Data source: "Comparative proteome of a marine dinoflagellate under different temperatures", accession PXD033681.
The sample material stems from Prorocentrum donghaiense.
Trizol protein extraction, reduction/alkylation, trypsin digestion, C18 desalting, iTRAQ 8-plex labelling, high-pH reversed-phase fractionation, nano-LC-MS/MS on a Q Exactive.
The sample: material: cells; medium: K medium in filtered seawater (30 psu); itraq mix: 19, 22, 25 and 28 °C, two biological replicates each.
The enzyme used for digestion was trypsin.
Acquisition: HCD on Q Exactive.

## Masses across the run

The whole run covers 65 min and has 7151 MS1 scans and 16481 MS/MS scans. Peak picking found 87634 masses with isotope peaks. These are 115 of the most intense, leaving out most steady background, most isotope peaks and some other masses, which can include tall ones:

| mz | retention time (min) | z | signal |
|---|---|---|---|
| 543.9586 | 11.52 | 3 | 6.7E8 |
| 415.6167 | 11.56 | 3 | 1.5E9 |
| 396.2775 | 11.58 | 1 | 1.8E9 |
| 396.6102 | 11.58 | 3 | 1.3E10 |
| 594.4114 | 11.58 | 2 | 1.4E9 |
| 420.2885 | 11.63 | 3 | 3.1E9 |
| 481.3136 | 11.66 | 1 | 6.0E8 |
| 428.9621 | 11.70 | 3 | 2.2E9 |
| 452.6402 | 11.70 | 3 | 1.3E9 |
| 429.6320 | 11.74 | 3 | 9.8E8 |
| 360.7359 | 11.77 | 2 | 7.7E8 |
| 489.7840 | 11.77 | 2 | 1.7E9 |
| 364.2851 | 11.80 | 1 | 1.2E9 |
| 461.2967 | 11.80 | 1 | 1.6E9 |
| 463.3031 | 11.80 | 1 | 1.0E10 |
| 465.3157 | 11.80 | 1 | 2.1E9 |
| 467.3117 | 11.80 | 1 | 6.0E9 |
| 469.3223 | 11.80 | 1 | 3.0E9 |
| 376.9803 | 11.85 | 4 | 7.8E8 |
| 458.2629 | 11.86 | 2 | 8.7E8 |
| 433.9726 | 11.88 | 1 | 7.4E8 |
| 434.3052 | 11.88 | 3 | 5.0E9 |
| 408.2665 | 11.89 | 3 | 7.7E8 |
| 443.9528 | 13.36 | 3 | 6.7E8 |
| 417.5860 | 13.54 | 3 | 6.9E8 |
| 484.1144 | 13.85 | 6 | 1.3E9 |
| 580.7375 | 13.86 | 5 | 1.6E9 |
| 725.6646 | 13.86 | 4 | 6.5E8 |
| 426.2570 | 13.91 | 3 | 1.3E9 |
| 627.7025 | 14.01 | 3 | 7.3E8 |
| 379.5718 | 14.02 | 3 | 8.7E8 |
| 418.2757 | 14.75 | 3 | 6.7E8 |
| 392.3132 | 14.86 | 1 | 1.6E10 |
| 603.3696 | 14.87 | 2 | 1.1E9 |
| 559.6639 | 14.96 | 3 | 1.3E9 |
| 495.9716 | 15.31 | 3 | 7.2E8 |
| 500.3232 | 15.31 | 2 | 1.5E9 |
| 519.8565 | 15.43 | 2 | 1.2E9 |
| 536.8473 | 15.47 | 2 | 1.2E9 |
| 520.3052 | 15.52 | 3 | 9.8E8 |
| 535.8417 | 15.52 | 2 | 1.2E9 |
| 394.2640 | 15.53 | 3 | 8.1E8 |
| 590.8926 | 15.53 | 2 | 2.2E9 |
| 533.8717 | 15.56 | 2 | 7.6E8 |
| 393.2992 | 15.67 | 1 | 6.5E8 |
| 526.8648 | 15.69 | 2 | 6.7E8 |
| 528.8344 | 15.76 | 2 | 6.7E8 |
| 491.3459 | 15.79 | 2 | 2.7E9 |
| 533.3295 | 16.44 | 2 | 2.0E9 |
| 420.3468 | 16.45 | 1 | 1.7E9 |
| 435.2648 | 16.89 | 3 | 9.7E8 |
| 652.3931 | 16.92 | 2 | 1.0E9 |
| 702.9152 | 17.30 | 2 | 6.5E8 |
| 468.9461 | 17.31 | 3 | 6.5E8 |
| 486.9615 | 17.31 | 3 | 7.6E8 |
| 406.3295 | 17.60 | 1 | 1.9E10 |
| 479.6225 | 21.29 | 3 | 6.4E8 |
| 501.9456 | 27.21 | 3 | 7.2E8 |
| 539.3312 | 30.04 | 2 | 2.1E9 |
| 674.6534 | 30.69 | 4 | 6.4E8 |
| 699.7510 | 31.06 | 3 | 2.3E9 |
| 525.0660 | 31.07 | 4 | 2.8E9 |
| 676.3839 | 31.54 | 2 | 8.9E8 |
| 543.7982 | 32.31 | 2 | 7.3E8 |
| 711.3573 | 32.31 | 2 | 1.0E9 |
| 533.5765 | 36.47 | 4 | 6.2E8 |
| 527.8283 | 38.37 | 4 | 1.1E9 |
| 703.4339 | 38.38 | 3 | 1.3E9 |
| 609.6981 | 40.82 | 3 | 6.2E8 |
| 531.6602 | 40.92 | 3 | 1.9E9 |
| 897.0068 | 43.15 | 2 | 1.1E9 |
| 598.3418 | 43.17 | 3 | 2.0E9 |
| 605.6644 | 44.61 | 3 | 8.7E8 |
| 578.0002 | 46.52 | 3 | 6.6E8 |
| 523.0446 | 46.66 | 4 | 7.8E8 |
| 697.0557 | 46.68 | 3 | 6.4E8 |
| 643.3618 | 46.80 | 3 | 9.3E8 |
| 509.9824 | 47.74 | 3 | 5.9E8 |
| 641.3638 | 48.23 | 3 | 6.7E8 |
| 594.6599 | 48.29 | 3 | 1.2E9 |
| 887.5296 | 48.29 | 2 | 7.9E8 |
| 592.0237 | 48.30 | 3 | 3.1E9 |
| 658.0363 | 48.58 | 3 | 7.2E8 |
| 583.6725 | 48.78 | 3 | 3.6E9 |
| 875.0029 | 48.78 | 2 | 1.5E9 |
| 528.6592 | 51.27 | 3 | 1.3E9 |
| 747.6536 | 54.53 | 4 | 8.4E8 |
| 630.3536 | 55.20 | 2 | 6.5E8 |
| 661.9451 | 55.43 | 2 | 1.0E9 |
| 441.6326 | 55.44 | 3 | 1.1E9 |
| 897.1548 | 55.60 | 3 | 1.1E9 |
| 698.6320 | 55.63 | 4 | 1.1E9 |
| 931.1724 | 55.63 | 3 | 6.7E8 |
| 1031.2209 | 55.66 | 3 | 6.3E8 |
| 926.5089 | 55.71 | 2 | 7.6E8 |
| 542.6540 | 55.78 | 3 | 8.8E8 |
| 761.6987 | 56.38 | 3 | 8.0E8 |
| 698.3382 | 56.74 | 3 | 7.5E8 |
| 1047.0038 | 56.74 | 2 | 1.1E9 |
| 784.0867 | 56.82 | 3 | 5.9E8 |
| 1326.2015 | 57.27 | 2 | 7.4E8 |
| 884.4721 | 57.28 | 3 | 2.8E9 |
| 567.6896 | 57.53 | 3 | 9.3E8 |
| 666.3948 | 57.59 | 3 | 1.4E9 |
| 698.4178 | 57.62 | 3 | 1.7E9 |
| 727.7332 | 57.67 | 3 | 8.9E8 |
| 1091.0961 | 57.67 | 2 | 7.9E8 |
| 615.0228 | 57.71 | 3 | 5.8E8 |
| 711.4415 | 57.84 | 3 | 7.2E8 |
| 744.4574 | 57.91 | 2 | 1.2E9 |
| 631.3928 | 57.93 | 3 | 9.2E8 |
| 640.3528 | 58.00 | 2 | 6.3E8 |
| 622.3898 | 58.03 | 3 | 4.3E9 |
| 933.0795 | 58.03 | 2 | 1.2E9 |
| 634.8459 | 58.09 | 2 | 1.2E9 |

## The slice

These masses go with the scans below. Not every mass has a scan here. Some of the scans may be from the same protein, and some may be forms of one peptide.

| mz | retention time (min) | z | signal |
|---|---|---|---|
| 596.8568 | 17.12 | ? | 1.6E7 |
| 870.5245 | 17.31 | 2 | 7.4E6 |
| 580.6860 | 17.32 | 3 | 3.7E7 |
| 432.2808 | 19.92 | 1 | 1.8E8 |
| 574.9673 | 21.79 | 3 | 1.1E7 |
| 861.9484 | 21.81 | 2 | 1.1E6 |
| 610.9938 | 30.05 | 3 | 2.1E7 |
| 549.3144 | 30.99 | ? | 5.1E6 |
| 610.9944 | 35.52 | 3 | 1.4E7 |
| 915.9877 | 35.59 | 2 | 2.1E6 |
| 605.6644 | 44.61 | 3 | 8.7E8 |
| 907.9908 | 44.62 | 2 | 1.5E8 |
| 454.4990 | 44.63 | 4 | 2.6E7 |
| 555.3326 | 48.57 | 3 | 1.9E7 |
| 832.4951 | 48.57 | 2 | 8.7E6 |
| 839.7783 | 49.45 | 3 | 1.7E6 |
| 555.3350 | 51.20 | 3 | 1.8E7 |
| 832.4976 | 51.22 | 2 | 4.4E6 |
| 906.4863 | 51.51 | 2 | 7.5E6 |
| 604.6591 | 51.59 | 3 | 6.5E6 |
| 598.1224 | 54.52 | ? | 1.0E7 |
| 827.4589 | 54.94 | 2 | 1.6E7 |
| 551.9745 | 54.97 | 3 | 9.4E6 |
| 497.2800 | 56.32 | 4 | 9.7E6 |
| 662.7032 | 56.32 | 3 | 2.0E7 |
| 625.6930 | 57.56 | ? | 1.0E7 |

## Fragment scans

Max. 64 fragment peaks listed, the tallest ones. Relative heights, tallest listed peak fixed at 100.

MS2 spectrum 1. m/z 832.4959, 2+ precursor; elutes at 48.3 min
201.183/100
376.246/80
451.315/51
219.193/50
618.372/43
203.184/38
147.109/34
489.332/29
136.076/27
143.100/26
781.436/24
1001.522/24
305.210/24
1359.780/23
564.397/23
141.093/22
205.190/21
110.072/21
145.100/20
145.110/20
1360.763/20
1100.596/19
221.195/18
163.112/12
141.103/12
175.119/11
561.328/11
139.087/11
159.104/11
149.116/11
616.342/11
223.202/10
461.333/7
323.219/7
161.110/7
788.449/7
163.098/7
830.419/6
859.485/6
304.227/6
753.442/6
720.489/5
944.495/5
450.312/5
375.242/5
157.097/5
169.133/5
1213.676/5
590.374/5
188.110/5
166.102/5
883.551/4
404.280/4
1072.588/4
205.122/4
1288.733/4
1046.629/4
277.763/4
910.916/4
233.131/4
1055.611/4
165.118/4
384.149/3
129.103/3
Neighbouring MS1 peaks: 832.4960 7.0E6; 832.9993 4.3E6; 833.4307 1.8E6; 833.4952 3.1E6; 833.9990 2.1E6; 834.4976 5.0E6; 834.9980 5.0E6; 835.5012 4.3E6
Explained peaks:
* 451.32 = y1
* 564.40 = y2
* 720.49 = y4
* 883.55 = y5
* 1046.63 = y6
* 1288.73 = y8
* 376.25 = b1
* 489.33 = b2
* 618.37 = b3
* 781.44 = b4
* 944.50 = b5
* 1001.52 = b6
* 1100.60 = b7
* 1213.68 = b8
* 461.33 = a2
* 590.37 = a3
* 753.44 = a4
* 1072.59 = a7
* 136.08 = imm(Y)
* 305.21 = tag ion
Suggested sequence: (+304.21)-ALEYYGVLK(+304.21) (firm, 99%)
Protein: Uncharacterized protein (PCOR1329_LOCUS62020, A0ABN9W002, Prorocentrum cordatum)

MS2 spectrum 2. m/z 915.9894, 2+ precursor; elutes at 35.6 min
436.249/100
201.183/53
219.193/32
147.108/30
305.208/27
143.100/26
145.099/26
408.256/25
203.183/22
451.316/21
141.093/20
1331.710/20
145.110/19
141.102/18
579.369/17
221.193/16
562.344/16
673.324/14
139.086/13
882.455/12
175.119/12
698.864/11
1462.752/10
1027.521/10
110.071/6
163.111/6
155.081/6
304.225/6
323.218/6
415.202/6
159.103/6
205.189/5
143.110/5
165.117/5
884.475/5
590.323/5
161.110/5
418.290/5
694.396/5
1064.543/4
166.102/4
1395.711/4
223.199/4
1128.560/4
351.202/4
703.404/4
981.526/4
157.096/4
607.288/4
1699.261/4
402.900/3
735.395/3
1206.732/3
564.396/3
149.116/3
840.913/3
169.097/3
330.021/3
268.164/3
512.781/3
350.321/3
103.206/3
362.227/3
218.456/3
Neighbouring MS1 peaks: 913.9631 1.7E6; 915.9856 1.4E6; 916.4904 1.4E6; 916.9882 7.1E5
Explained peaks:
* 451.32 = y1
* 579.37 = y2
* 694.40 = y3
* 882.46 = y5
* 981.53 = y6
* 1128.56 = y7
* 1395.71 = y10
* 436.25 = b1
* 590.32 = b3
* 703.40 = b4
* 562.34 = y2-17
* 1331.71 = y10-64
* 408.26 = a1
* 268.16 = int(PGI)
* 305.21 = tag ion
Suggested sequence: (+304.21)-MPGIM(+15.99)VGMDQK(+304.21) (firm, 99%)
Protein: Actin (Act1, A9XSU5, Prorocentrum micans)

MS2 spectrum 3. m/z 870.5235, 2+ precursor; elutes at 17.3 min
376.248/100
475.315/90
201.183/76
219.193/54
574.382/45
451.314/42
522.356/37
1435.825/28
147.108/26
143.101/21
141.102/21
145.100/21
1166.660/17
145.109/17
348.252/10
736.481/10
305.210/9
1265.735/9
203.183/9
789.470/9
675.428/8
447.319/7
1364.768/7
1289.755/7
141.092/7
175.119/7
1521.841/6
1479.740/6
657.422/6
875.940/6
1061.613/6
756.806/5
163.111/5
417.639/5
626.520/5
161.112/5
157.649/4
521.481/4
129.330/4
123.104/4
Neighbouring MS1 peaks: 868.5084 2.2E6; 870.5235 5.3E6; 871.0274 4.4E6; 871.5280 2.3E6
Explained peaks:
* 451.31 = y1
* 522.36 = y2
* 736.48 = y4
* 1166.66 = y8
* 1265.74 = y9
* 376.25 = b1
* 475.32 = b2
* 574.38 = b3
* 675.43 = b4
* 789.47 = b5
* 657.42 = b4-18
* 348.25 = a1
* 447.32 = a2
* 305.21 = tag ion
Suggested sequence: (+304.21)-AVVTNSQTLAK(+304.21) (firm, 99%)
Protein: Serine hydroxymethyltransferase (PCOR1329_LOCUS67898, A0ABN9WJA1, Prorocentrum cordatum)

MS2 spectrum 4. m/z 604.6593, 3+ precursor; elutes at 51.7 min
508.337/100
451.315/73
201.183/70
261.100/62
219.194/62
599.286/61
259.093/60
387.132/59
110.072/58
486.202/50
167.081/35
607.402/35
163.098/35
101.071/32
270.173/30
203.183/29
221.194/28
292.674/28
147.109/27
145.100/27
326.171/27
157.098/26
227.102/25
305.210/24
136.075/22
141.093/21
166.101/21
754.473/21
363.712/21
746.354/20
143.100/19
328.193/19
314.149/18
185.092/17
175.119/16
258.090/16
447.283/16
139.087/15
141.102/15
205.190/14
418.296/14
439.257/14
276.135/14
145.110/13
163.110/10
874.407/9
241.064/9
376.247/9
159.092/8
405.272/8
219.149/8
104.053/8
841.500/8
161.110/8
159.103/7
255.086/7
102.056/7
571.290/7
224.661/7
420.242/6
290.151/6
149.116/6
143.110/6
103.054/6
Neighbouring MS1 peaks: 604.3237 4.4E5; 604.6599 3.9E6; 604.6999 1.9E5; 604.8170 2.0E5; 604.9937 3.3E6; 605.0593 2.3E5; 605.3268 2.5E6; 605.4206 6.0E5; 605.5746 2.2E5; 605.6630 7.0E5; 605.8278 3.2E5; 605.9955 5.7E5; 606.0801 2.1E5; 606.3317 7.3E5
Explained peaks:
* 451.32 = y1
* 508.34 = y2
* 607.40 = y3
* 754.47 = y4
* 841.50 = y5
* 258.09 = b2
* 387.13 = b3
* 486.20 = b4
* 599.29 = b5
* 746.35 = b6
* 874.41 = b7
* 571.29 = a5
* 326.17 = int(PEV)
* 101.07 = imm(Q)
* 102.06 = imm(E)
* 305.21 = tag ion
Suggested sequence: C(+57.02)PEVLFQPSFVGK(+304.21) (firm, 99%)
Protein: Actin (Act1, A9XSU5, Prorocentrum micans)

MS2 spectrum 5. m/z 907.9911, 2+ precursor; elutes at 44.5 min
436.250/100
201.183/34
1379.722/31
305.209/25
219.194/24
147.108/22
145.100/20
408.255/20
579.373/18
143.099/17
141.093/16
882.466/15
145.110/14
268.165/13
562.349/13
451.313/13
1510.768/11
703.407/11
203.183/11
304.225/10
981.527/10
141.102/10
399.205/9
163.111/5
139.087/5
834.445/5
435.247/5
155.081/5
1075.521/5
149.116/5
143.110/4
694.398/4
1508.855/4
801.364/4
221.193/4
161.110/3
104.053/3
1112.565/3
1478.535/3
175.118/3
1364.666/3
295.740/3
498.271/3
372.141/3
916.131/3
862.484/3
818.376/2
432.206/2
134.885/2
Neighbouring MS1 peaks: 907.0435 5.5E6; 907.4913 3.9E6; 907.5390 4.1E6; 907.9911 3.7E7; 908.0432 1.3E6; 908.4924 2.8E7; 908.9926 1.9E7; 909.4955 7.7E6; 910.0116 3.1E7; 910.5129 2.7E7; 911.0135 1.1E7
Relative to scan 2, the neutral mass is about 16.00 Da lighter. Shared peaks include that scan's b1, b4, y1, y2, y3, y5 and y6. Shifted by that mass: that scan's y7 to 1112.57, y10 to 1379.72.
Explained peaks:
* 451.31 = y1
* 579.37 = y2
* 694.40 = y3
* 882.47 = y5
* 981.53 = y6
* 1112.57 = y7
* 1379.72 = y10
* 436.25 = b1
* 703.41 = b4
* 834.45 = b5
* 1364.67 = b10
* 562.35 = y2-17
* 408.26 = a1
* 155.08 = int(PG)
* 268.17 = int(PGI)
* 399.21 = int(PGIM)
* 498.27 = int(PGIMV)
* 104.05 = imm(M)
* 305.21 = tag ion
Suggested sequence: (+304.21)-MPGIMVGMDQK(+304.21) (firm, 99%)
Protein: Actin (Act1, A9XSU5, Prorocentrum micans)

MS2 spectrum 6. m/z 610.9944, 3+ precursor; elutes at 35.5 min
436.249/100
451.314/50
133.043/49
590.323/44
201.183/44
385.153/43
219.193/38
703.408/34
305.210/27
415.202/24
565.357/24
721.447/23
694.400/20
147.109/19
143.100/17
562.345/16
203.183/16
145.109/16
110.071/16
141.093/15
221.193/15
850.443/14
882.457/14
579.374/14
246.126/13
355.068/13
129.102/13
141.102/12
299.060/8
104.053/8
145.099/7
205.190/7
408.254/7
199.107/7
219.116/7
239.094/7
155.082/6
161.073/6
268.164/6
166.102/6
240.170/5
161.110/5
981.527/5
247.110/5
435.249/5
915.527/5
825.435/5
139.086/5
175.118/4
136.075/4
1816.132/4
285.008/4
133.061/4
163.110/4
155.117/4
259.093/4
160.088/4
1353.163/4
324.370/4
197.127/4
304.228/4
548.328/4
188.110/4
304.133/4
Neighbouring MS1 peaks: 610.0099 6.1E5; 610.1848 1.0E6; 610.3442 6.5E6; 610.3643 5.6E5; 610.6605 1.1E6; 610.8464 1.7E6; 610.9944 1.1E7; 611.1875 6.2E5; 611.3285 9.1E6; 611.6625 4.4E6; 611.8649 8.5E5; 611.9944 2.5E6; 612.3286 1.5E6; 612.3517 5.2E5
The same neutral mass as scan 2, in a different charge state and at about the same time. Recurring here: that scan's b1, b3, b4, y1, y2, y3, y5 and y6.
Explained peaks:
* 451.31 = y1
* 579.37 = y2
* 694.40 = y3
* 825.44 = y4
* 882.46 = y5
* 981.53 = y6
* 436.25 = b1
* 590.32 = b3
* 703.41 = b4
* 850.44 = b5
* 562.35 = y2-17
* 408.25 = a1
* 268.16 = int(PGI)
* 304.13 = int(M(+15.99)VG)
* 104.05 = imm(M)
* 305.21 = tag ion
Suggested sequence: (+304.21)-MPGIM(+15.99)VGMDQK(+304.21) (firm, 99%)
Protein: Actin (Act1, A9XSU5, Prorocentrum micans)

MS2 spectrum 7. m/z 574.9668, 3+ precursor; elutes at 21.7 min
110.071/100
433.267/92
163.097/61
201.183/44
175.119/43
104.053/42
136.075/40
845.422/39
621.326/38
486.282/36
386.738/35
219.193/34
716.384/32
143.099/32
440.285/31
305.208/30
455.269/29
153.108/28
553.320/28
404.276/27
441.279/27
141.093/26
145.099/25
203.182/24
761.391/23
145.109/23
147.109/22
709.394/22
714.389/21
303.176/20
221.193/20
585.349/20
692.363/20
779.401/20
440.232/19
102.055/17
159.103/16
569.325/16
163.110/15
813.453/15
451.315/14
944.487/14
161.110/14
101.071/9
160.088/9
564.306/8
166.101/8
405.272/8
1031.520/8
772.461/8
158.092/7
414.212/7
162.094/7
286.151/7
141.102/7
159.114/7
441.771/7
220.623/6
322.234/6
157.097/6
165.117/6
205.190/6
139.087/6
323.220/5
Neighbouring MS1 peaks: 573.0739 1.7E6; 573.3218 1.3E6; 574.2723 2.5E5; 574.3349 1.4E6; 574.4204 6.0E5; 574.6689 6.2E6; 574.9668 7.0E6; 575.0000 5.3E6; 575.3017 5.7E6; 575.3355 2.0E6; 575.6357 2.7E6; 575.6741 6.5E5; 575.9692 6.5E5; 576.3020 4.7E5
Explained peaks:
* 175.12 = y1
* 303.18 = y2
* 440.23 = y3
* 220.62 = y3(2+)
* 553.32 = y4
* 716.38 = y5
* 845.42 = y6
* 944.49 = y7
* 1031.52 = y8
* 433.27 = b1
* 564.31 = b2
* 621.33 = b3
* 692.36 = b4
* 779.40 = b5
* 158.09 = y1-17
* 286.15 = y2-17
* 414.21 = y6-18(2+)
* 761.39 = b5-18
* 405.27 = a1
* 101.07 = imm(Q)
* 102.06 = imm(E)
* 104.05 = imm(M)
* 110.07 = imm(H)
* 136.08 = imm(Y)
Suggested sequence: (+304.21)-QMGASVEYLHQR (firm, 99%)
Protein: Protein kinase domain-containing protein (PCOR1329_LOCUS54399, A0ABN9V3S5, Prorocentrum cordatum)

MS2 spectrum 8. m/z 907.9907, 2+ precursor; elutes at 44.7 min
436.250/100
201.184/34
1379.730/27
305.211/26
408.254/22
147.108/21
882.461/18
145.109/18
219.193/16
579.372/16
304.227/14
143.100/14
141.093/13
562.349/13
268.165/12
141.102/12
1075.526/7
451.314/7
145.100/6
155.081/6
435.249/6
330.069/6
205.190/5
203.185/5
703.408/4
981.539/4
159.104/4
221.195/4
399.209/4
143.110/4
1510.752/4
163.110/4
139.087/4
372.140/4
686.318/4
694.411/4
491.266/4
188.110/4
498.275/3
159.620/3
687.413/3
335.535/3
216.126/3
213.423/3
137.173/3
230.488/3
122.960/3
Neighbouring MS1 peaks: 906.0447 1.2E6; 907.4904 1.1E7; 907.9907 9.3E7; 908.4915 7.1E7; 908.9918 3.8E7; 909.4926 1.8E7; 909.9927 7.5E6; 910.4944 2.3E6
The same precursor as scan 5 and at about the same time. Recurring here: scan 5's b1, b4, y1, y2, y3, y5, y6 and y10.
Explained peaks:
* 451.31 = y1
* 579.37 = y2
* 694.41 = y3
* 882.46 = y5
* 981.54 = y6
* 491.27 = y6(2+)
* 1379.73 = y10
* 436.25 = b1
* 703.41 = b4
* 562.35 = y2-17
* 408.25 = a1
* 155.08 = int(PG)
* 268.17 = int(PGI)
* 498.28 = int(PGIMV)
* 305.21 = tag ion
Suggested sequence: (+304.21)-MPGIMVGMDQK(+304.21) (firm, 99%)
Protein: Actin (Act1, A9XSU5, Prorocentrum micans)

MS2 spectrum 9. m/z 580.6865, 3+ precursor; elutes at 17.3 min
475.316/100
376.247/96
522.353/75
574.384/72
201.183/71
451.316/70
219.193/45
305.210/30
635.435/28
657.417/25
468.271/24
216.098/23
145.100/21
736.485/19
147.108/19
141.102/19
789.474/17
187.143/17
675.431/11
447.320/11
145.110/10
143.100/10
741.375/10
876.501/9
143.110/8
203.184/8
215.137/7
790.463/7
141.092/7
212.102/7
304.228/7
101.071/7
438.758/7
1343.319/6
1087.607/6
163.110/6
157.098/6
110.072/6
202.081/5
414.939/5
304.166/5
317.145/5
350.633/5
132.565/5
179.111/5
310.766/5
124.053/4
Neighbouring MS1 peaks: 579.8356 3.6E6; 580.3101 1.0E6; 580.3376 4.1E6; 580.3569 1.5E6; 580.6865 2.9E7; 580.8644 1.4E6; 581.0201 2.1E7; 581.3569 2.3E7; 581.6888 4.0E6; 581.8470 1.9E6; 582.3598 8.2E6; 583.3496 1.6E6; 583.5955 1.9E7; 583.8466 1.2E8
Same neutral mass as scan 3, at another charge and at about the same time. Shared peaks include scan 3's b1, b2, b3, b4, b5, y1, y2 and y4.
Explained peaks:
* 451.32 = y1
* 522.35 = y2
* 635.44 = y3
* 736.49 = y4
* 376.25 = b1
* 475.32 = b2
* 574.38 = b3
* 675.43 = b4
* 789.47 = b5
* 876.50 = b6
* 657.42 = b4-18
* 1087.61 = b8-18
* 447.32 = a2
* 187.14 = int(TL-28)
* 202.08 = int(NS)
* 215.14 = int(TL)
* 216.10 = int(TN)
* 317.15 = int(SQT)
* 101.07 = imm(Q)
* 305.21 = tag ion
Suggested sequence: (+304.21)-AVVTNSQTLAK(+304.21) (firm, 99%)
Protein: Serine hydroxymethyltransferase (PCOR1329_LOCUS67898, A0ABN9WJA1, Prorocentrum cordatum)

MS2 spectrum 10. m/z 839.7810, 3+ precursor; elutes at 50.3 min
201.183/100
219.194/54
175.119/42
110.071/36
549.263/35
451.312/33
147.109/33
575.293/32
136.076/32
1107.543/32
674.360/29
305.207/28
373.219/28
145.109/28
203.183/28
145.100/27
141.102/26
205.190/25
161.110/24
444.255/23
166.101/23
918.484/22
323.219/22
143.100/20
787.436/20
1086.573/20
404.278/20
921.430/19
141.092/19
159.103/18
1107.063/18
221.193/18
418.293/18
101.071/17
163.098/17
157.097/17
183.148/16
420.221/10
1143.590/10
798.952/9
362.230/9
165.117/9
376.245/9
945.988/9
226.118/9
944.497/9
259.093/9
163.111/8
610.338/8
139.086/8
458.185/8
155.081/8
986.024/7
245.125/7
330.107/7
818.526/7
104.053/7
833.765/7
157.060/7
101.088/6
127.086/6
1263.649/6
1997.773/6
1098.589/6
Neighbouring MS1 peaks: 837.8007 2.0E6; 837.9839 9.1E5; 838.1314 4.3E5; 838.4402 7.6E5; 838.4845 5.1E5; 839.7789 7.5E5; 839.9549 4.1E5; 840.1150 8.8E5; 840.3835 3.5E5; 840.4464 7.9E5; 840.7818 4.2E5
Explained peaks:
* 175.12 = y1
* 373.22 = y3
* 444.26 = y4
* 575.29 = y5
* 674.36 = y6
* 787.44 = y7
* 918.48 = y8
* 1143.59 = y10
* 833.77 = precursor-17(3+)
* 101.07 = imm(Q)
* 104.05 = imm(M)
Suggested sequence: (+304.21)-FIGTRPDPQGPQMLVMAPTR via the M+1 peak (fair, 65%) / (+304.21)-FIGTRPDPQ(+0.98)GPQMLVMAPTR (speculative, 25%)
The extra dalton could be deamidation or an isotope peak.
Protein: RNA helicase (PCOR1329_LOCUS80488, A0ABN9Y080, Prorocentrum cordatum)

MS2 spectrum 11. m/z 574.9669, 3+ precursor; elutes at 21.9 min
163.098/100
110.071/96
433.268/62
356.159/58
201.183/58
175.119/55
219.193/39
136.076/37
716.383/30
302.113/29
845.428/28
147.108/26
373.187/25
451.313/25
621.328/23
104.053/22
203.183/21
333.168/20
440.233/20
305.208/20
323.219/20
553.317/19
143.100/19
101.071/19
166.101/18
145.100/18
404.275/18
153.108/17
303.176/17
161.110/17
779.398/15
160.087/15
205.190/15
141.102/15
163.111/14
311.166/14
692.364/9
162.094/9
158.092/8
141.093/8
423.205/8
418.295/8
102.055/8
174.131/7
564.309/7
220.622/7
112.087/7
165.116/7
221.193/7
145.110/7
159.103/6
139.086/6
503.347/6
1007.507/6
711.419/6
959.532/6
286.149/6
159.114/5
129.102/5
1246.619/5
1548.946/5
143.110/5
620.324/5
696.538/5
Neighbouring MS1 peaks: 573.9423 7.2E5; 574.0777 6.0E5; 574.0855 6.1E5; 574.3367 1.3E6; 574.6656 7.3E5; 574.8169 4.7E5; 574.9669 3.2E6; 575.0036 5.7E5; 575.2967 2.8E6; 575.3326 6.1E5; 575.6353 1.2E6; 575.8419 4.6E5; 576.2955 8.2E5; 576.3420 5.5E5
Same precursor as scan 7 and at about the same time. The peaks in common include that scan's b5, y1, y2, y3, y3(2+), y4, y5 and y6.
Explained peaks:
* 175.12 = y1
* 303.18 = y2
* 440.23 = y3
* 220.62 = y3(2+)
* 553.32 = y4
* 716.38 = y5
* 845.43 = y6
* 433.27 = b1
* 564.31 = b2
* 621.33 = b3
* 692.36 = b4
* 779.40 = b5
* 1007.51 = b7
* 158.09 = y1-17
* 286.15 = y2-17
* 423.21 = y3-17
* 101.07 = imm(Q)
* 102.06 = imm(E)
* 104.05 = imm(M)
* 110.07 = imm(H)
* 112.09 = imm(R-17)
* 136.08 = imm(Y)
* 305.21 = tag ion
Suggested sequence: (+304.21)-QMGASVEYLHQR (firm, 99%)
Protein: Protein kinase domain-containing protein (PCOR1329_LOCUS54399, A0ABN9V3S5, Prorocentrum cordatum)

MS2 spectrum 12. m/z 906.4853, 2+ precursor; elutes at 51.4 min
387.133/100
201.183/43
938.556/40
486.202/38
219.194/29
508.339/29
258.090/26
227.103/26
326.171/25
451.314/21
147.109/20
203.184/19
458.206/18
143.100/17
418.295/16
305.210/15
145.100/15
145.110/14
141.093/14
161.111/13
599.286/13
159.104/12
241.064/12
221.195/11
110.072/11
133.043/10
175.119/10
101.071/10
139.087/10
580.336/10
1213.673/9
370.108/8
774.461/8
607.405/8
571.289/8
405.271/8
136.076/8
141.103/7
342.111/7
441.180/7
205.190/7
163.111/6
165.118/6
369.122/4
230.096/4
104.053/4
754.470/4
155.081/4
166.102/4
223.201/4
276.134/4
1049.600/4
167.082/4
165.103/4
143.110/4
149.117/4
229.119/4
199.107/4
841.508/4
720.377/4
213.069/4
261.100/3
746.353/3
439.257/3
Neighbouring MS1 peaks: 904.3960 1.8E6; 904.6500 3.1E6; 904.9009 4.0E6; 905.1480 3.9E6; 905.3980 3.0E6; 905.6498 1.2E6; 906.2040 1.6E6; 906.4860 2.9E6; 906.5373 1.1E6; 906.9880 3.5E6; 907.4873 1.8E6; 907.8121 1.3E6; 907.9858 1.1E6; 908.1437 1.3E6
Same neutral mass as scan 4, at another charge and at about the same time. The peaks in common include that scan's b4, b5, b6, y1, y2, y3, y4 and y5.
Explained peaks:
* 451.31 = y1
* 508.34 = y2
* 607.41 = y3
* 754.47 = y4
* 841.51 = y5
* 938.56 = y6
* 1213.67 = y8
* 258.09 = b2
* 387.13 = b3
* 486.20 = b4
* 599.29 = b5
* 746.35 = b6
* 1049.60 = y7-17
* 369.12 = b3-18
* 133.04 = a1
* 230.10 = a2
* 458.21 = a4
* 571.29 = a5
* 326.17 = int(PEV)
* 439.26 = int(PEVL)
* 101.07 = imm(Q)
* 305.21 = tag ion
Suggested sequence: C(+57.02)PEVLFQPSFVGK(+304.21) (firm, 99%)
Protein: Actin (Act1, A9XSU5, Prorocentrum micans)

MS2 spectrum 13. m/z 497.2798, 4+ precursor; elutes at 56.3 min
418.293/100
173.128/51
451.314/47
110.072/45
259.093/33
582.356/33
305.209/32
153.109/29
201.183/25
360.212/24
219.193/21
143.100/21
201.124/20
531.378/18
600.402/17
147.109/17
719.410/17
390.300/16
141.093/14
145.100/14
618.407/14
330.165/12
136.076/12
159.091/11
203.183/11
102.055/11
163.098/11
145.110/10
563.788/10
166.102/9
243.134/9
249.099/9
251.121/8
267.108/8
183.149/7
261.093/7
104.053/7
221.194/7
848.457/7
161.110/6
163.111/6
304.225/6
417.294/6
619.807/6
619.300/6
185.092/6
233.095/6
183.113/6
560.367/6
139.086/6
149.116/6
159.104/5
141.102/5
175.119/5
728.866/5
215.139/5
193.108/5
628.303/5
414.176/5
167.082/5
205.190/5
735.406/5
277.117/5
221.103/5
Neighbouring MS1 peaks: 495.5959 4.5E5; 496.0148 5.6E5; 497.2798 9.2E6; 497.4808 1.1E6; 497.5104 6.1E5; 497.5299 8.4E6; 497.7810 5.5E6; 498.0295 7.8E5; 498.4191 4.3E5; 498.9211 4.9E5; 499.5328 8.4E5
Explained peaks:
* 451.31 = y1
* 582.36 = y2
* 719.41 = y3
* 360.21 = y3(2+)
* 848.46 = y4
* 563.79 = y6(2+)
* 628.30 = y7(2+)
* 418.29 = b1
* 531.38 = b2
* 618.41 = b3
* 619.30 = y7-18(2+)
* 600.40 = b3-18
* 390.30 = a1
* 173.13 = int(IS-28)
* 183.11 = int(IS-18)
* 201.12 = int(IS)
* 215.14 = int(IE-28)
* 243.13 = int(IE)
* 249.10 = int(EH-18)
* 267.11 = int(EH)
* 277.12 = int(FE)
* 330.17 = int(SIE)
* 414.18 = int(FEH)
* 102.06 = imm(E)
* 104.05 = imm(M)
* 110.07 = imm(H)
* 305.21 = tag ion
* 619.81 = y7-18(2+) iso1
Suggested sequence: (+304.21)-IISIEMFEHMK(+304.21) (firm, 99%)
Protein: Uncharacterized protein (PCOR1329_LOCUS81733, A0ABN9Y1U4, Prorocentrum cordatum)

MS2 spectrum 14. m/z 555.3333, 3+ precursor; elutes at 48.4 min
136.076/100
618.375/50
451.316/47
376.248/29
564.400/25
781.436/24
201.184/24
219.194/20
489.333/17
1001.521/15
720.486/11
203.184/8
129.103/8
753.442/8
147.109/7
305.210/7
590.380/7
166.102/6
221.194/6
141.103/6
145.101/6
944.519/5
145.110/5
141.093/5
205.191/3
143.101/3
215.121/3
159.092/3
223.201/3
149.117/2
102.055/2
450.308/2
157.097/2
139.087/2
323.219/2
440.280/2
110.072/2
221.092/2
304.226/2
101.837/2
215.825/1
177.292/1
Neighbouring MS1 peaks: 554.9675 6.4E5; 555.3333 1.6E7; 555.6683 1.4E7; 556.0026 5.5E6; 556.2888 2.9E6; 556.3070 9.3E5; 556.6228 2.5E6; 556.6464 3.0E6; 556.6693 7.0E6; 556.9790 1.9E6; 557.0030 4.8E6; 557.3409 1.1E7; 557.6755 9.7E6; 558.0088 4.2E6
Same neutral mass as scan 1, at another charge and at about the same time. Shared peaks include scan 1's b1, b2, b3, b4, b6, y1, y2 and y4.
Explained peaks:
* 451.32 = y1
* 564.40 = y2
* 720.49 = y4
* 376.25 = b1
* 489.33 = b2
* 618.38 = b3
* 781.44 = b4
* 1001.52 = b6
* 590.38 = a3
* 753.44 = a4
* 129.10 = int(GV-28)
* 157.10 = int(GV)
* 221.09 = int(YG)
* 102.06 = imm(E)
* 136.08 = imm(Y)
* 305.21 = tag ion
Suggested sequence: (+304.21)-ALEYYGVLK(+304.21) (firm, 99%)
Protein: Uncharacterized protein (PCOR1329_LOCUS62020, A0ABN9W002, Prorocentrum cordatum)

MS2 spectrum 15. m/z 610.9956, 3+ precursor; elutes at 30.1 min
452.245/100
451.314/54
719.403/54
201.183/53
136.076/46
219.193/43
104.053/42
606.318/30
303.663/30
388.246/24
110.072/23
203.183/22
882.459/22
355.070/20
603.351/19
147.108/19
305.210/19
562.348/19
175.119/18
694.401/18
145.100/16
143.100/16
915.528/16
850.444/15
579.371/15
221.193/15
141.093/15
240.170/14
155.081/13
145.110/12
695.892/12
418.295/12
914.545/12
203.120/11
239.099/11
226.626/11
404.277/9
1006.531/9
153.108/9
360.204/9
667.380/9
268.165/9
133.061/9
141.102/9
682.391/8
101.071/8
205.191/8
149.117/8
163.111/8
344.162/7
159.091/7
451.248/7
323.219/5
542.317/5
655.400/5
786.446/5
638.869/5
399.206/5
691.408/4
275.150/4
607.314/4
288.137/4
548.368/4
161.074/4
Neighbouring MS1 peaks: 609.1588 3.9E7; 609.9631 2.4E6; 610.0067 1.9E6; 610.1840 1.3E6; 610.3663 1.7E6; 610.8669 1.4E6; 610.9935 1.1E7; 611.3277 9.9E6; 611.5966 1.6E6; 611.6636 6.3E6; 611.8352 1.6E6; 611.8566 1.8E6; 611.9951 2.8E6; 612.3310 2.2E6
The same neutral mass as scan 2, at another charge, but 5 min earlier. A modification may sit on another residue here, which would move the fragments between the two sites. Recurring here: scan 2's y1, y2, y3 and y5.
Explained peaks:
* 451.31 = y1
* 579.37 = y2
* 694.40 = y3
* 882.46 = y5
* 452.25 = b1
* 606.32 = b3
* 719.40 = b4
* 850.44 = b5
* 1006.53 = b7
* 562.35 = y2-17
* 542.32 = b3-64
* 655.40 = b4-64
* 786.45 = b5-64
* 691.41 = a4
* 268.17 = int(PGI)
* 288.14 = int(MVG)
* 399.21 = int(PGIM)
* 101.07 = imm(Q)
* 104.05 = imm(M)
* 305.21 = tag ion
Suggested sequence: (+304.21)-M(+15.99)PGIMVGMDQK(+304.21) (firm, 99%)
Protein: Actin (Act1, A9XSU5, Prorocentrum micans)

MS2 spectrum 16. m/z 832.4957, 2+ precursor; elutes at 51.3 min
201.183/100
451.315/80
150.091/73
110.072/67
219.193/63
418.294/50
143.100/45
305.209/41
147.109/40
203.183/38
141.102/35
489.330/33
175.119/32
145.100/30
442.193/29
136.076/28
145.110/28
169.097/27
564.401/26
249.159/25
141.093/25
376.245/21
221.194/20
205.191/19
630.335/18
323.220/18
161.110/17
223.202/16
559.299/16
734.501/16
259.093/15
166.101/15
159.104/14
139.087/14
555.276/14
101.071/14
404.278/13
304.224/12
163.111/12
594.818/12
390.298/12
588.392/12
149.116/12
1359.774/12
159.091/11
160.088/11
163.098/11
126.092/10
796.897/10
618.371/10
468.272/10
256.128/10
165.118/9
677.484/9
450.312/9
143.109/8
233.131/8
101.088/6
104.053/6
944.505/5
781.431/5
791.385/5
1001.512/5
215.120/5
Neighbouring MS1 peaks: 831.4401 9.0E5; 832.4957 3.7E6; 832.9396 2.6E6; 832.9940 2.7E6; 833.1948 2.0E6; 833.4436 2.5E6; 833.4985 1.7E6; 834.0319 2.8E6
The same precursor as scan 1, but 3 min later. The peaks in common include scan 1's b1, b2, b3, b4, b5, b6, y1 and y2.
Explained peaks:
* 451.32 = y1
* 564.40 = y2
* 376.25 = b1
* 489.33 = b2
* 618.37 = b3
* 781.43 = b4
* 944.51 = b5
* 1001.51 = b6
* 136.08 = imm(Y)
* 305.21 = tag ion
Suggested sequence: (+304.21)-ALEYYGVLK(+304.21) (firm, 99%)
Protein: Uncharacterized protein (PCOR1329_LOCUS62020, A0ABN9W002, Prorocentrum cordatum)

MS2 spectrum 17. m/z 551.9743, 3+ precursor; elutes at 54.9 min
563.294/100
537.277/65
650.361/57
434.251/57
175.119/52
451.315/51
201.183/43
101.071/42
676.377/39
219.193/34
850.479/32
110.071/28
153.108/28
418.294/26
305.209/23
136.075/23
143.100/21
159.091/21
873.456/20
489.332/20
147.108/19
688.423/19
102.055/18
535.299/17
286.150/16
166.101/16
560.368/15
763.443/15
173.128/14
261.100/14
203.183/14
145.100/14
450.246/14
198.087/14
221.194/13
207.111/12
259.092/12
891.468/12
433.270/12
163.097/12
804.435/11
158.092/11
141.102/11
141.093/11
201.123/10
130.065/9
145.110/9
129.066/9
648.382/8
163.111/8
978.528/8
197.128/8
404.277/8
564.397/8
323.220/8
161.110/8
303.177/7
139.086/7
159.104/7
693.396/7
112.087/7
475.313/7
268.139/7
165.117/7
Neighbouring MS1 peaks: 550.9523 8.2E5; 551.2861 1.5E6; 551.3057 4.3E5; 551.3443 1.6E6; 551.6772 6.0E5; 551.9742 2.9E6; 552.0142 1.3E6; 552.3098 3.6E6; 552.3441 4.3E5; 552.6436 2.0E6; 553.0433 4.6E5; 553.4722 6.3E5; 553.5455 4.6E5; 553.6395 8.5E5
Explained peaks:
* 175.12 = y1
* 303.18 = y2
* 450.25 = y3
* 537.28 = y4
* 650.36 = y5
* 763.44 = y6
* 850.48 = y7
* 978.53 = y8
* 434.25 = b1
* 563.29 = b2
* 676.38 = b3
* 804.44 = b4
* 891.47 = b5
* 158.09 = y1-17
* 286.15 = y2-17
* 873.46 = b5-18
* 535.30 = a2
* 648.38 = a3
* 173.13 = int(SL-28)
* 201.12 = int(SL)
* 101.07 = imm(Q)
* 102.06 = imm(E)
* 112.09 = imm(R-17)
* 305.21 = tag ion
Suggested sequence: (+304.21)-EELQSLISFQR (firm, 99%)
Protein: Uncharacterized protein (PCOR1329_LOCUS68469, A0ABN9WLE7, Prorocentrum cordatum)

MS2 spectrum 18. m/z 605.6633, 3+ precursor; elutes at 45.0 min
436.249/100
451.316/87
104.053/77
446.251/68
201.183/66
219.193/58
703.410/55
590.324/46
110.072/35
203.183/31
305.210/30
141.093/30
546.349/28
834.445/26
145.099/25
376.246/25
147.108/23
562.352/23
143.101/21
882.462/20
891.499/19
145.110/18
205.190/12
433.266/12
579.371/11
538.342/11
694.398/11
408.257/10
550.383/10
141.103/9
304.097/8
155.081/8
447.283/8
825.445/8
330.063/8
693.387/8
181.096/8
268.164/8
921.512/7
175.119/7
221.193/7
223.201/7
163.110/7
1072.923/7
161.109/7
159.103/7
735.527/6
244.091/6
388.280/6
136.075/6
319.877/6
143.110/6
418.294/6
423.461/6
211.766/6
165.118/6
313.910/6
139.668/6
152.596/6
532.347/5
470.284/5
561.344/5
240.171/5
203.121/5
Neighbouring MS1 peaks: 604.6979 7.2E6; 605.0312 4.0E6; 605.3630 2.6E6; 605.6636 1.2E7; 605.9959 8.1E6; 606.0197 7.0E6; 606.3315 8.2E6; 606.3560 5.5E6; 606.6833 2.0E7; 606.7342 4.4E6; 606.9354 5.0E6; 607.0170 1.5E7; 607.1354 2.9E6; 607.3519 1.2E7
Same neutral mass as scan 5, in a different charge state. Recurring here: that scan's b1, b4, b5, y1, y2, y3 and y5.
Explained peaks:
* 451.32 = y1
* 579.37 = y2
* 694.40 = y3
* 825.45 = y4
* 882.46 = y5
* 436.25 = b1
* 590.32 = b3
* 703.41 = b4
* 834.45 = b5
* 562.35 = y2-17
* 408.26 = a1
* 268.16 = int(PGI)
* 104.05 = imm(M)
* 305.21 = tag ion
Suggested sequence: (+304.21)-MPGIMVGMDQK(+304.21) (firm, 99%)
Protein: Actin (Act1, A9XSU5, Prorocentrum micans)

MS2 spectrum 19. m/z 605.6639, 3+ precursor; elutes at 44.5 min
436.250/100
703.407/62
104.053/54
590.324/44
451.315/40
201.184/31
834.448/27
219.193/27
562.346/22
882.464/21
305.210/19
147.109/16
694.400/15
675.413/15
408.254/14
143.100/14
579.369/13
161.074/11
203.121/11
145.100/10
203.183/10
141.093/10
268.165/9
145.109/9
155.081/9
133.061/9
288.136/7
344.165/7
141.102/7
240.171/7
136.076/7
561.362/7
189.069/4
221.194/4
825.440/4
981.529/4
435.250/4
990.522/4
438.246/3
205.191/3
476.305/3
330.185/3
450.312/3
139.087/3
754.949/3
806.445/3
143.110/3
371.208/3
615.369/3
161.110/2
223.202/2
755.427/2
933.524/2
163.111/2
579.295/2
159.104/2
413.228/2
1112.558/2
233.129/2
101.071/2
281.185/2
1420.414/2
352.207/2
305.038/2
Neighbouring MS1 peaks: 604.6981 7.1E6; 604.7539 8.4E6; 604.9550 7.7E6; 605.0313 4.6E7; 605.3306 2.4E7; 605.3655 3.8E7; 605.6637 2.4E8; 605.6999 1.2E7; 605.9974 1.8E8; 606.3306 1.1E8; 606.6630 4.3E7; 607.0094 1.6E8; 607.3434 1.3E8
The same precursor as scan 18. Recurring here: scan 18's b3, b4, b5, y1, y2, y3, y4 and y5.
Explained peaks:
* 451.32 = y1
* 579.37 = y2
* 694.40 = y3
* 825.44 = y4
* 413.23 = y4(2+)
* 882.46 = y5
* 981.53 = y6
* 1112.56 = y7
* 436.25 = b1
* 590.32 = b3
* 703.41 = b4
* 834.45 = b5
* 933.52 = b6
* 561.36 = y2-18
* 562.35 = y2-17
* 408.25 = a1
* 675.41 = a4
* 155.08 = int(PG)
* 161.07 = int(GM-28)
* 189.07 = int(GM)
* 268.17 = int(PGI)
* 288.14 = int(MVG)
* 101.07 = imm(Q)
* 104.05 = imm(M)
* 305.21 = tag ion
Suggested sequence: (+304.21)-MPGIMVGMDQK(+304.21) (firm, 99%)
Protein: Actin (Act1, A9XSU5, Prorocentrum micans)

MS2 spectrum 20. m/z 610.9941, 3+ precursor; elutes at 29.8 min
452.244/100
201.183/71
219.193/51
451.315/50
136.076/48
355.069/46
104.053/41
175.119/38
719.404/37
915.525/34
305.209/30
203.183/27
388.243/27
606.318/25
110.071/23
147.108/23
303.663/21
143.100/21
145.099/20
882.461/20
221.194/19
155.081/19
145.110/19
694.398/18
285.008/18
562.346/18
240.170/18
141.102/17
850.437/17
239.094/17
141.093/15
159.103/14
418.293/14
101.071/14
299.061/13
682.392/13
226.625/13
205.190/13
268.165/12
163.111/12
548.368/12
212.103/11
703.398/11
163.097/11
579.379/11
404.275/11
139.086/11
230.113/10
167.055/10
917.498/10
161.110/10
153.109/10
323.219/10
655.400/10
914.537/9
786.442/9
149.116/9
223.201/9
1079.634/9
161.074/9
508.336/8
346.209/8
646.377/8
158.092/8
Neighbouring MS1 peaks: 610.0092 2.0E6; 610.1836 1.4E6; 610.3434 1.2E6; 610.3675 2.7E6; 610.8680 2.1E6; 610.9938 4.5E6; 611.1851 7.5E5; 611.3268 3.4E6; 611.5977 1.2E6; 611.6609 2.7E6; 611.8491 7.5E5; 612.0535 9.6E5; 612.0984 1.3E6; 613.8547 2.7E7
Same precursor as scan 6, but 6 min earlier. A modification may sit on another residue here, which would move the fragments between the two sites. The peaks in common include that scan's b5, y1, y2, y3 and y5.
Explained peaks:
* 451.32 = y1
* 579.38 = y2
* 694.40 = y3
* 882.46 = y5
* 452.24 = b1
* 606.32 = b3
* 719.40 = b4
* 850.44 = b5
* 562.35 = y2-17
* 655.40 = b4-64
* 786.44 = b5-64
* 268.17 = int(PGI)
* 101.07 = imm(Q)
* 104.05 = imm(M)
* 305.21 = tag ion
Suggested sequence: (+304.21)-M(+15.99)PGIMVGMDQK(+304.21) (firm, 99%)
Protein: Actin (Act1, A9XSU5, Prorocentrum micans)

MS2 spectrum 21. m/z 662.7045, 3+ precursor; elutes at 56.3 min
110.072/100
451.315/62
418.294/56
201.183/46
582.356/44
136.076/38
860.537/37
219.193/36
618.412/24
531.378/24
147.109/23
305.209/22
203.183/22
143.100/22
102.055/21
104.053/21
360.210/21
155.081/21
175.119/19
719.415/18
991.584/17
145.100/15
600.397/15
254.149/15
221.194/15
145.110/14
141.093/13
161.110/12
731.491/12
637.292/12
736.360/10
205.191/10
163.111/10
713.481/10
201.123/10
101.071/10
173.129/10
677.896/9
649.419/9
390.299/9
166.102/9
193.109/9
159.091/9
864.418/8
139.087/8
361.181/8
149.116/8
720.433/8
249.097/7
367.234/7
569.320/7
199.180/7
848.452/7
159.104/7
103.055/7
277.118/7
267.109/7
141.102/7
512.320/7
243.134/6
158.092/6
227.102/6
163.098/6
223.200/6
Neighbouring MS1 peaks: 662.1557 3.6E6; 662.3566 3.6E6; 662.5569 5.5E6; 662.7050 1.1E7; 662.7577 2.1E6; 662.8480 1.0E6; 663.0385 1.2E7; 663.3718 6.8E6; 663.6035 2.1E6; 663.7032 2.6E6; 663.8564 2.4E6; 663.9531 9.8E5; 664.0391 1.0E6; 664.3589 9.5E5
Same neutral mass as scan 13, at another charge and at about the same time. The peaks in common include that scan's b1, b2, b3, y1, y2, y3, y3(2+) and y4.
Explained peaks:
* 451.32 = y1
* 582.36 = y2
* 719.42 = y3
* 360.21 = y3(2+)
* 848.45 = y4
* 418.29 = b1
* 531.38 = b2
* 618.41 = b3
* 731.49 = b4
* 860.54 = b5
* 991.58 = b6
* 600.40 = b3-18
* 713.48 = b4-18
* 390.30 = a1
* 173.13 = int(IS-28)
* 201.12 = int(IS)
* 243.13 = int(IE)
* 249.10 = int(EH-18)
* 267.11 = int(EH)
* 277.12 = int(FE)
* 102.06 = imm(E)
* 104.05 = imm(M)
* 110.07 = imm(H)
* 305.21 = tag ion
Suggested sequence: (+304.21)-IISIEMFEHMK(+304.21) (firm, 99%)
Protein: Uncharacterized protein (PCOR1329_LOCUS81733, A0ABN9Y1U4, Prorocentrum cordatum)

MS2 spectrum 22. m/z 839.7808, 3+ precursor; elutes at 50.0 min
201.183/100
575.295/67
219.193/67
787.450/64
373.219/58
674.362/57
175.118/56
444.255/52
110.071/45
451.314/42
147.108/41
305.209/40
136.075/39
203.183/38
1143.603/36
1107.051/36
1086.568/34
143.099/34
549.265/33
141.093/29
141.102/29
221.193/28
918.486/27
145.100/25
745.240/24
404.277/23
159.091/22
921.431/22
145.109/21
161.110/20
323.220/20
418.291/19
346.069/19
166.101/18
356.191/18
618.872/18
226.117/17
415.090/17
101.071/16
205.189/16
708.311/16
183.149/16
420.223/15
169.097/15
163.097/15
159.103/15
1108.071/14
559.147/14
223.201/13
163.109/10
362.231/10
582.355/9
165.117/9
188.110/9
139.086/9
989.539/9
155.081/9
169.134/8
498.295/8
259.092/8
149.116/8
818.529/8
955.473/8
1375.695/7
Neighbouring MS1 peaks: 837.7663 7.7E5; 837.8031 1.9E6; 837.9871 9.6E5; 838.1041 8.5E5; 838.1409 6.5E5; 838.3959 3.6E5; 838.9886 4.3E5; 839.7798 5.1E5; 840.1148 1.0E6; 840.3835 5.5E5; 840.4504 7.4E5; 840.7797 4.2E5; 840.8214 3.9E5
Explained peaks:
* 175.12 = y1
* 373.22 = y3
* 444.26 = y4
* 575.30 = y5
* 674.36 = y6
* 787.45 = y7
* 918.49 = y8
* 1143.60 = y10
* 356.19 = y3-17
* 101.07 = imm(Q)
* 305.21 = tag ion
Suggested sequence: (+304.21)-FIGTRPDPQGPQMLVMAPTR via the M+1 peak (fair, 70%) / (+304.21)-FIGTRPDPQ(+0.98)GPQMLVMAPTR (speculative, 20%)
The extra dalton could be deamidation or an isotope peak.
Protein: RNA helicase (PCOR1329_LOCUS80488, A0ABN9Y080, Prorocentrum cordatum)

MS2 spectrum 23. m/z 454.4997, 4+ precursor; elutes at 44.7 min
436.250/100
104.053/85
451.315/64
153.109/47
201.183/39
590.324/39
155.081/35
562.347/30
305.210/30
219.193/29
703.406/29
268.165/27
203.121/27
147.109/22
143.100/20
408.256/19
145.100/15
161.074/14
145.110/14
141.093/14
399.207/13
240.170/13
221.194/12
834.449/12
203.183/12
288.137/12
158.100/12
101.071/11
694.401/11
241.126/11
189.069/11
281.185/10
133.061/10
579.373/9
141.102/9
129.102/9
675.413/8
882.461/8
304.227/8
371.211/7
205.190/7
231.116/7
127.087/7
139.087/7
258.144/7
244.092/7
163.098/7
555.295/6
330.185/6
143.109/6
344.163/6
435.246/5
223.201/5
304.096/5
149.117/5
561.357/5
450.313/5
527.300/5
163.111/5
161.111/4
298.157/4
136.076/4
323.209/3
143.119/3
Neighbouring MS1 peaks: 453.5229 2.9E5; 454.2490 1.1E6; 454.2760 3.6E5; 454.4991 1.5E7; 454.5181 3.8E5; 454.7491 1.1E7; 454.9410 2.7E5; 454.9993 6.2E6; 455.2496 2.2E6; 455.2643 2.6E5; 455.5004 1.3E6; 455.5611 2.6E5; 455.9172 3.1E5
Same neutral mass as scan 19, at another charge and at about the same time. Shared peaks include that scan's b1, b3, b4, b5, y1, y2, y3 and y5.
Explained peaks:
* 451.32 = y1
* 579.37 = y2
* 694.40 = y3
* 882.46 = y5
* 436.25 = b1
* 590.32 = b3
* 703.41 = b4
* 834.45 = b5
* 562.35 = y2-17
* 408.26 = a1
* 675.41 = a4
* 268.17 = int(PGI)
* 288.14 = int(MVG)
* 304.10 = int(GMD)
* 399.21 = int(PGIM)
* 555.30 = int(PGIMVG)
* 101.07 = imm(Q)
* 104.05 = imm(M)
* 305.21 = tag ion
Suggested sequence: (+304.21)-MPGIMVGMDQK(+304.21) (firm, 99%)
Protein: Actin (Act1, A9XSU5, Prorocentrum micans)

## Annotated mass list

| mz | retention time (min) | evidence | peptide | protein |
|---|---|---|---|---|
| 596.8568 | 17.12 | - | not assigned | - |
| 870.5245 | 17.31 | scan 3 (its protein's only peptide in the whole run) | (+304.21)-AVVTNSQTLAK(+304.21) | Serine hydroxymethyltransferase (A0ABN9WJA1) (rests on one peptide) |
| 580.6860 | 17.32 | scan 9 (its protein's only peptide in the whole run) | (+304.21)-AVVTNSQTLAK(+304.21) | Serine hydroxymethyltransferase (A0ABN9WJA1) (rests on one peptide) |
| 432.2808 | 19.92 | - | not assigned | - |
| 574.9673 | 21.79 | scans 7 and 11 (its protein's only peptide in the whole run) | (+304.21)-QMGASVEYLHQR | Protein kinase domain-containing protein (A0ABN9V3S5) (rests on one peptide) |
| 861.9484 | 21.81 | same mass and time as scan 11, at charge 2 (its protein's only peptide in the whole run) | (+304.21)-QMGASVEYLHQR | Protein kinase domain-containing protein (A0ABN9V3S5) (rests on one peptide) |
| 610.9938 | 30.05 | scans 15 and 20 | (+304.21)-M(+15.99)PGIMVGMDQK(+304.21) | Act1 |
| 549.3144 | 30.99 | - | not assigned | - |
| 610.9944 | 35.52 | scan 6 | (+304.21)-MPGIM(+15.99)VGMDQK(+304.21) | Act1 |
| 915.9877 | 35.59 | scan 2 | (+304.21)-MPGIM(+15.99)VGMDQK(+304.21) | Act1 |
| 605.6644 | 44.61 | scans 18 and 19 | (+304.21)-MPGIMVGMDQK(+304.21) | Act1 |
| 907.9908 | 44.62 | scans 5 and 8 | (+304.21)-MPGIMVGMDQK(+304.21) | Act1 |
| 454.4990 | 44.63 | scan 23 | (+304.21)-MPGIMVGMDQK(+304.21) | Act1 |
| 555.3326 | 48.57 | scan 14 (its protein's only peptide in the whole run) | (+304.21)-ALEYYGVLK(+304.21) | Uncharacterized protein (A0ABN9W002) (rests on one peptide) |
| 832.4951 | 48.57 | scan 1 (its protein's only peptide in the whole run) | (+304.21)-ALEYYGVLK(+304.21) | Uncharacterized protein (A0ABN9W002) (rests on one peptide) |
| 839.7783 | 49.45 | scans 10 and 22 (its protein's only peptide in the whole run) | (+304.21)-FIGTRPDPQGPQMLVMAPTR via the M+1 peak (uncertain) | RNA helicase (A0ABN9Y080) (rests on one peptide) |
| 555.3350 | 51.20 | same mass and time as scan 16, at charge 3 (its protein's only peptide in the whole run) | (+304.21)-ALEYYGVLK(+304.21) | Uncharacterized protein (A0ABN9W002) (rests on one peptide) |
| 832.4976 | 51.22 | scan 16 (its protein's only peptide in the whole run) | (+304.21)-ALEYYGVLK(+304.21) | Uncharacterized protein (A0ABN9W002) (rests on one peptide) |
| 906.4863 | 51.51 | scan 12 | C(+57.02)PEVLFQPSFVGK(+304.21) | Act1 |
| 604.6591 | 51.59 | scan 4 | C(+57.02)PEVLFQPSFVGK(+304.21) | Act1 |
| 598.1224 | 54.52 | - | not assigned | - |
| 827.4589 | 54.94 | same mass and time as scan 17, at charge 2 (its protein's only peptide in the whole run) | (+304.21)-EELQSLISFQR | Uncharacterized protein (A0ABN9WLE7) (rests on one peptide) |
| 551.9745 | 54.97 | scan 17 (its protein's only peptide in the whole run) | (+304.21)-EELQSLISFQR | Uncharacterized protein (A0ABN9WLE7) (rests on one peptide) |
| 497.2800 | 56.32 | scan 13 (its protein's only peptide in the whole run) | (+304.21)-IISIEMFEHMK(+304.21) | Uncharacterized protein (A0ABN9Y1U4) (rests on one peptide) |
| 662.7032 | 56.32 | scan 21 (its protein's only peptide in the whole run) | (+304.21)-IISIEMFEHMK(+304.21) | Uncharacterized protein (A0ABN9Y1U4) (rests on one peptide) |
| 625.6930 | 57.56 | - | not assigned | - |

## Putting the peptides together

- Scans 2, 4, 5, 6, 8, 12, 15, 18, 19, 20 and 23: 2 peptides of Actin (Act1, A9XSU5, Prorocentrum micans). These scans cover residues 15-25 and 232-244 of its 342 residues.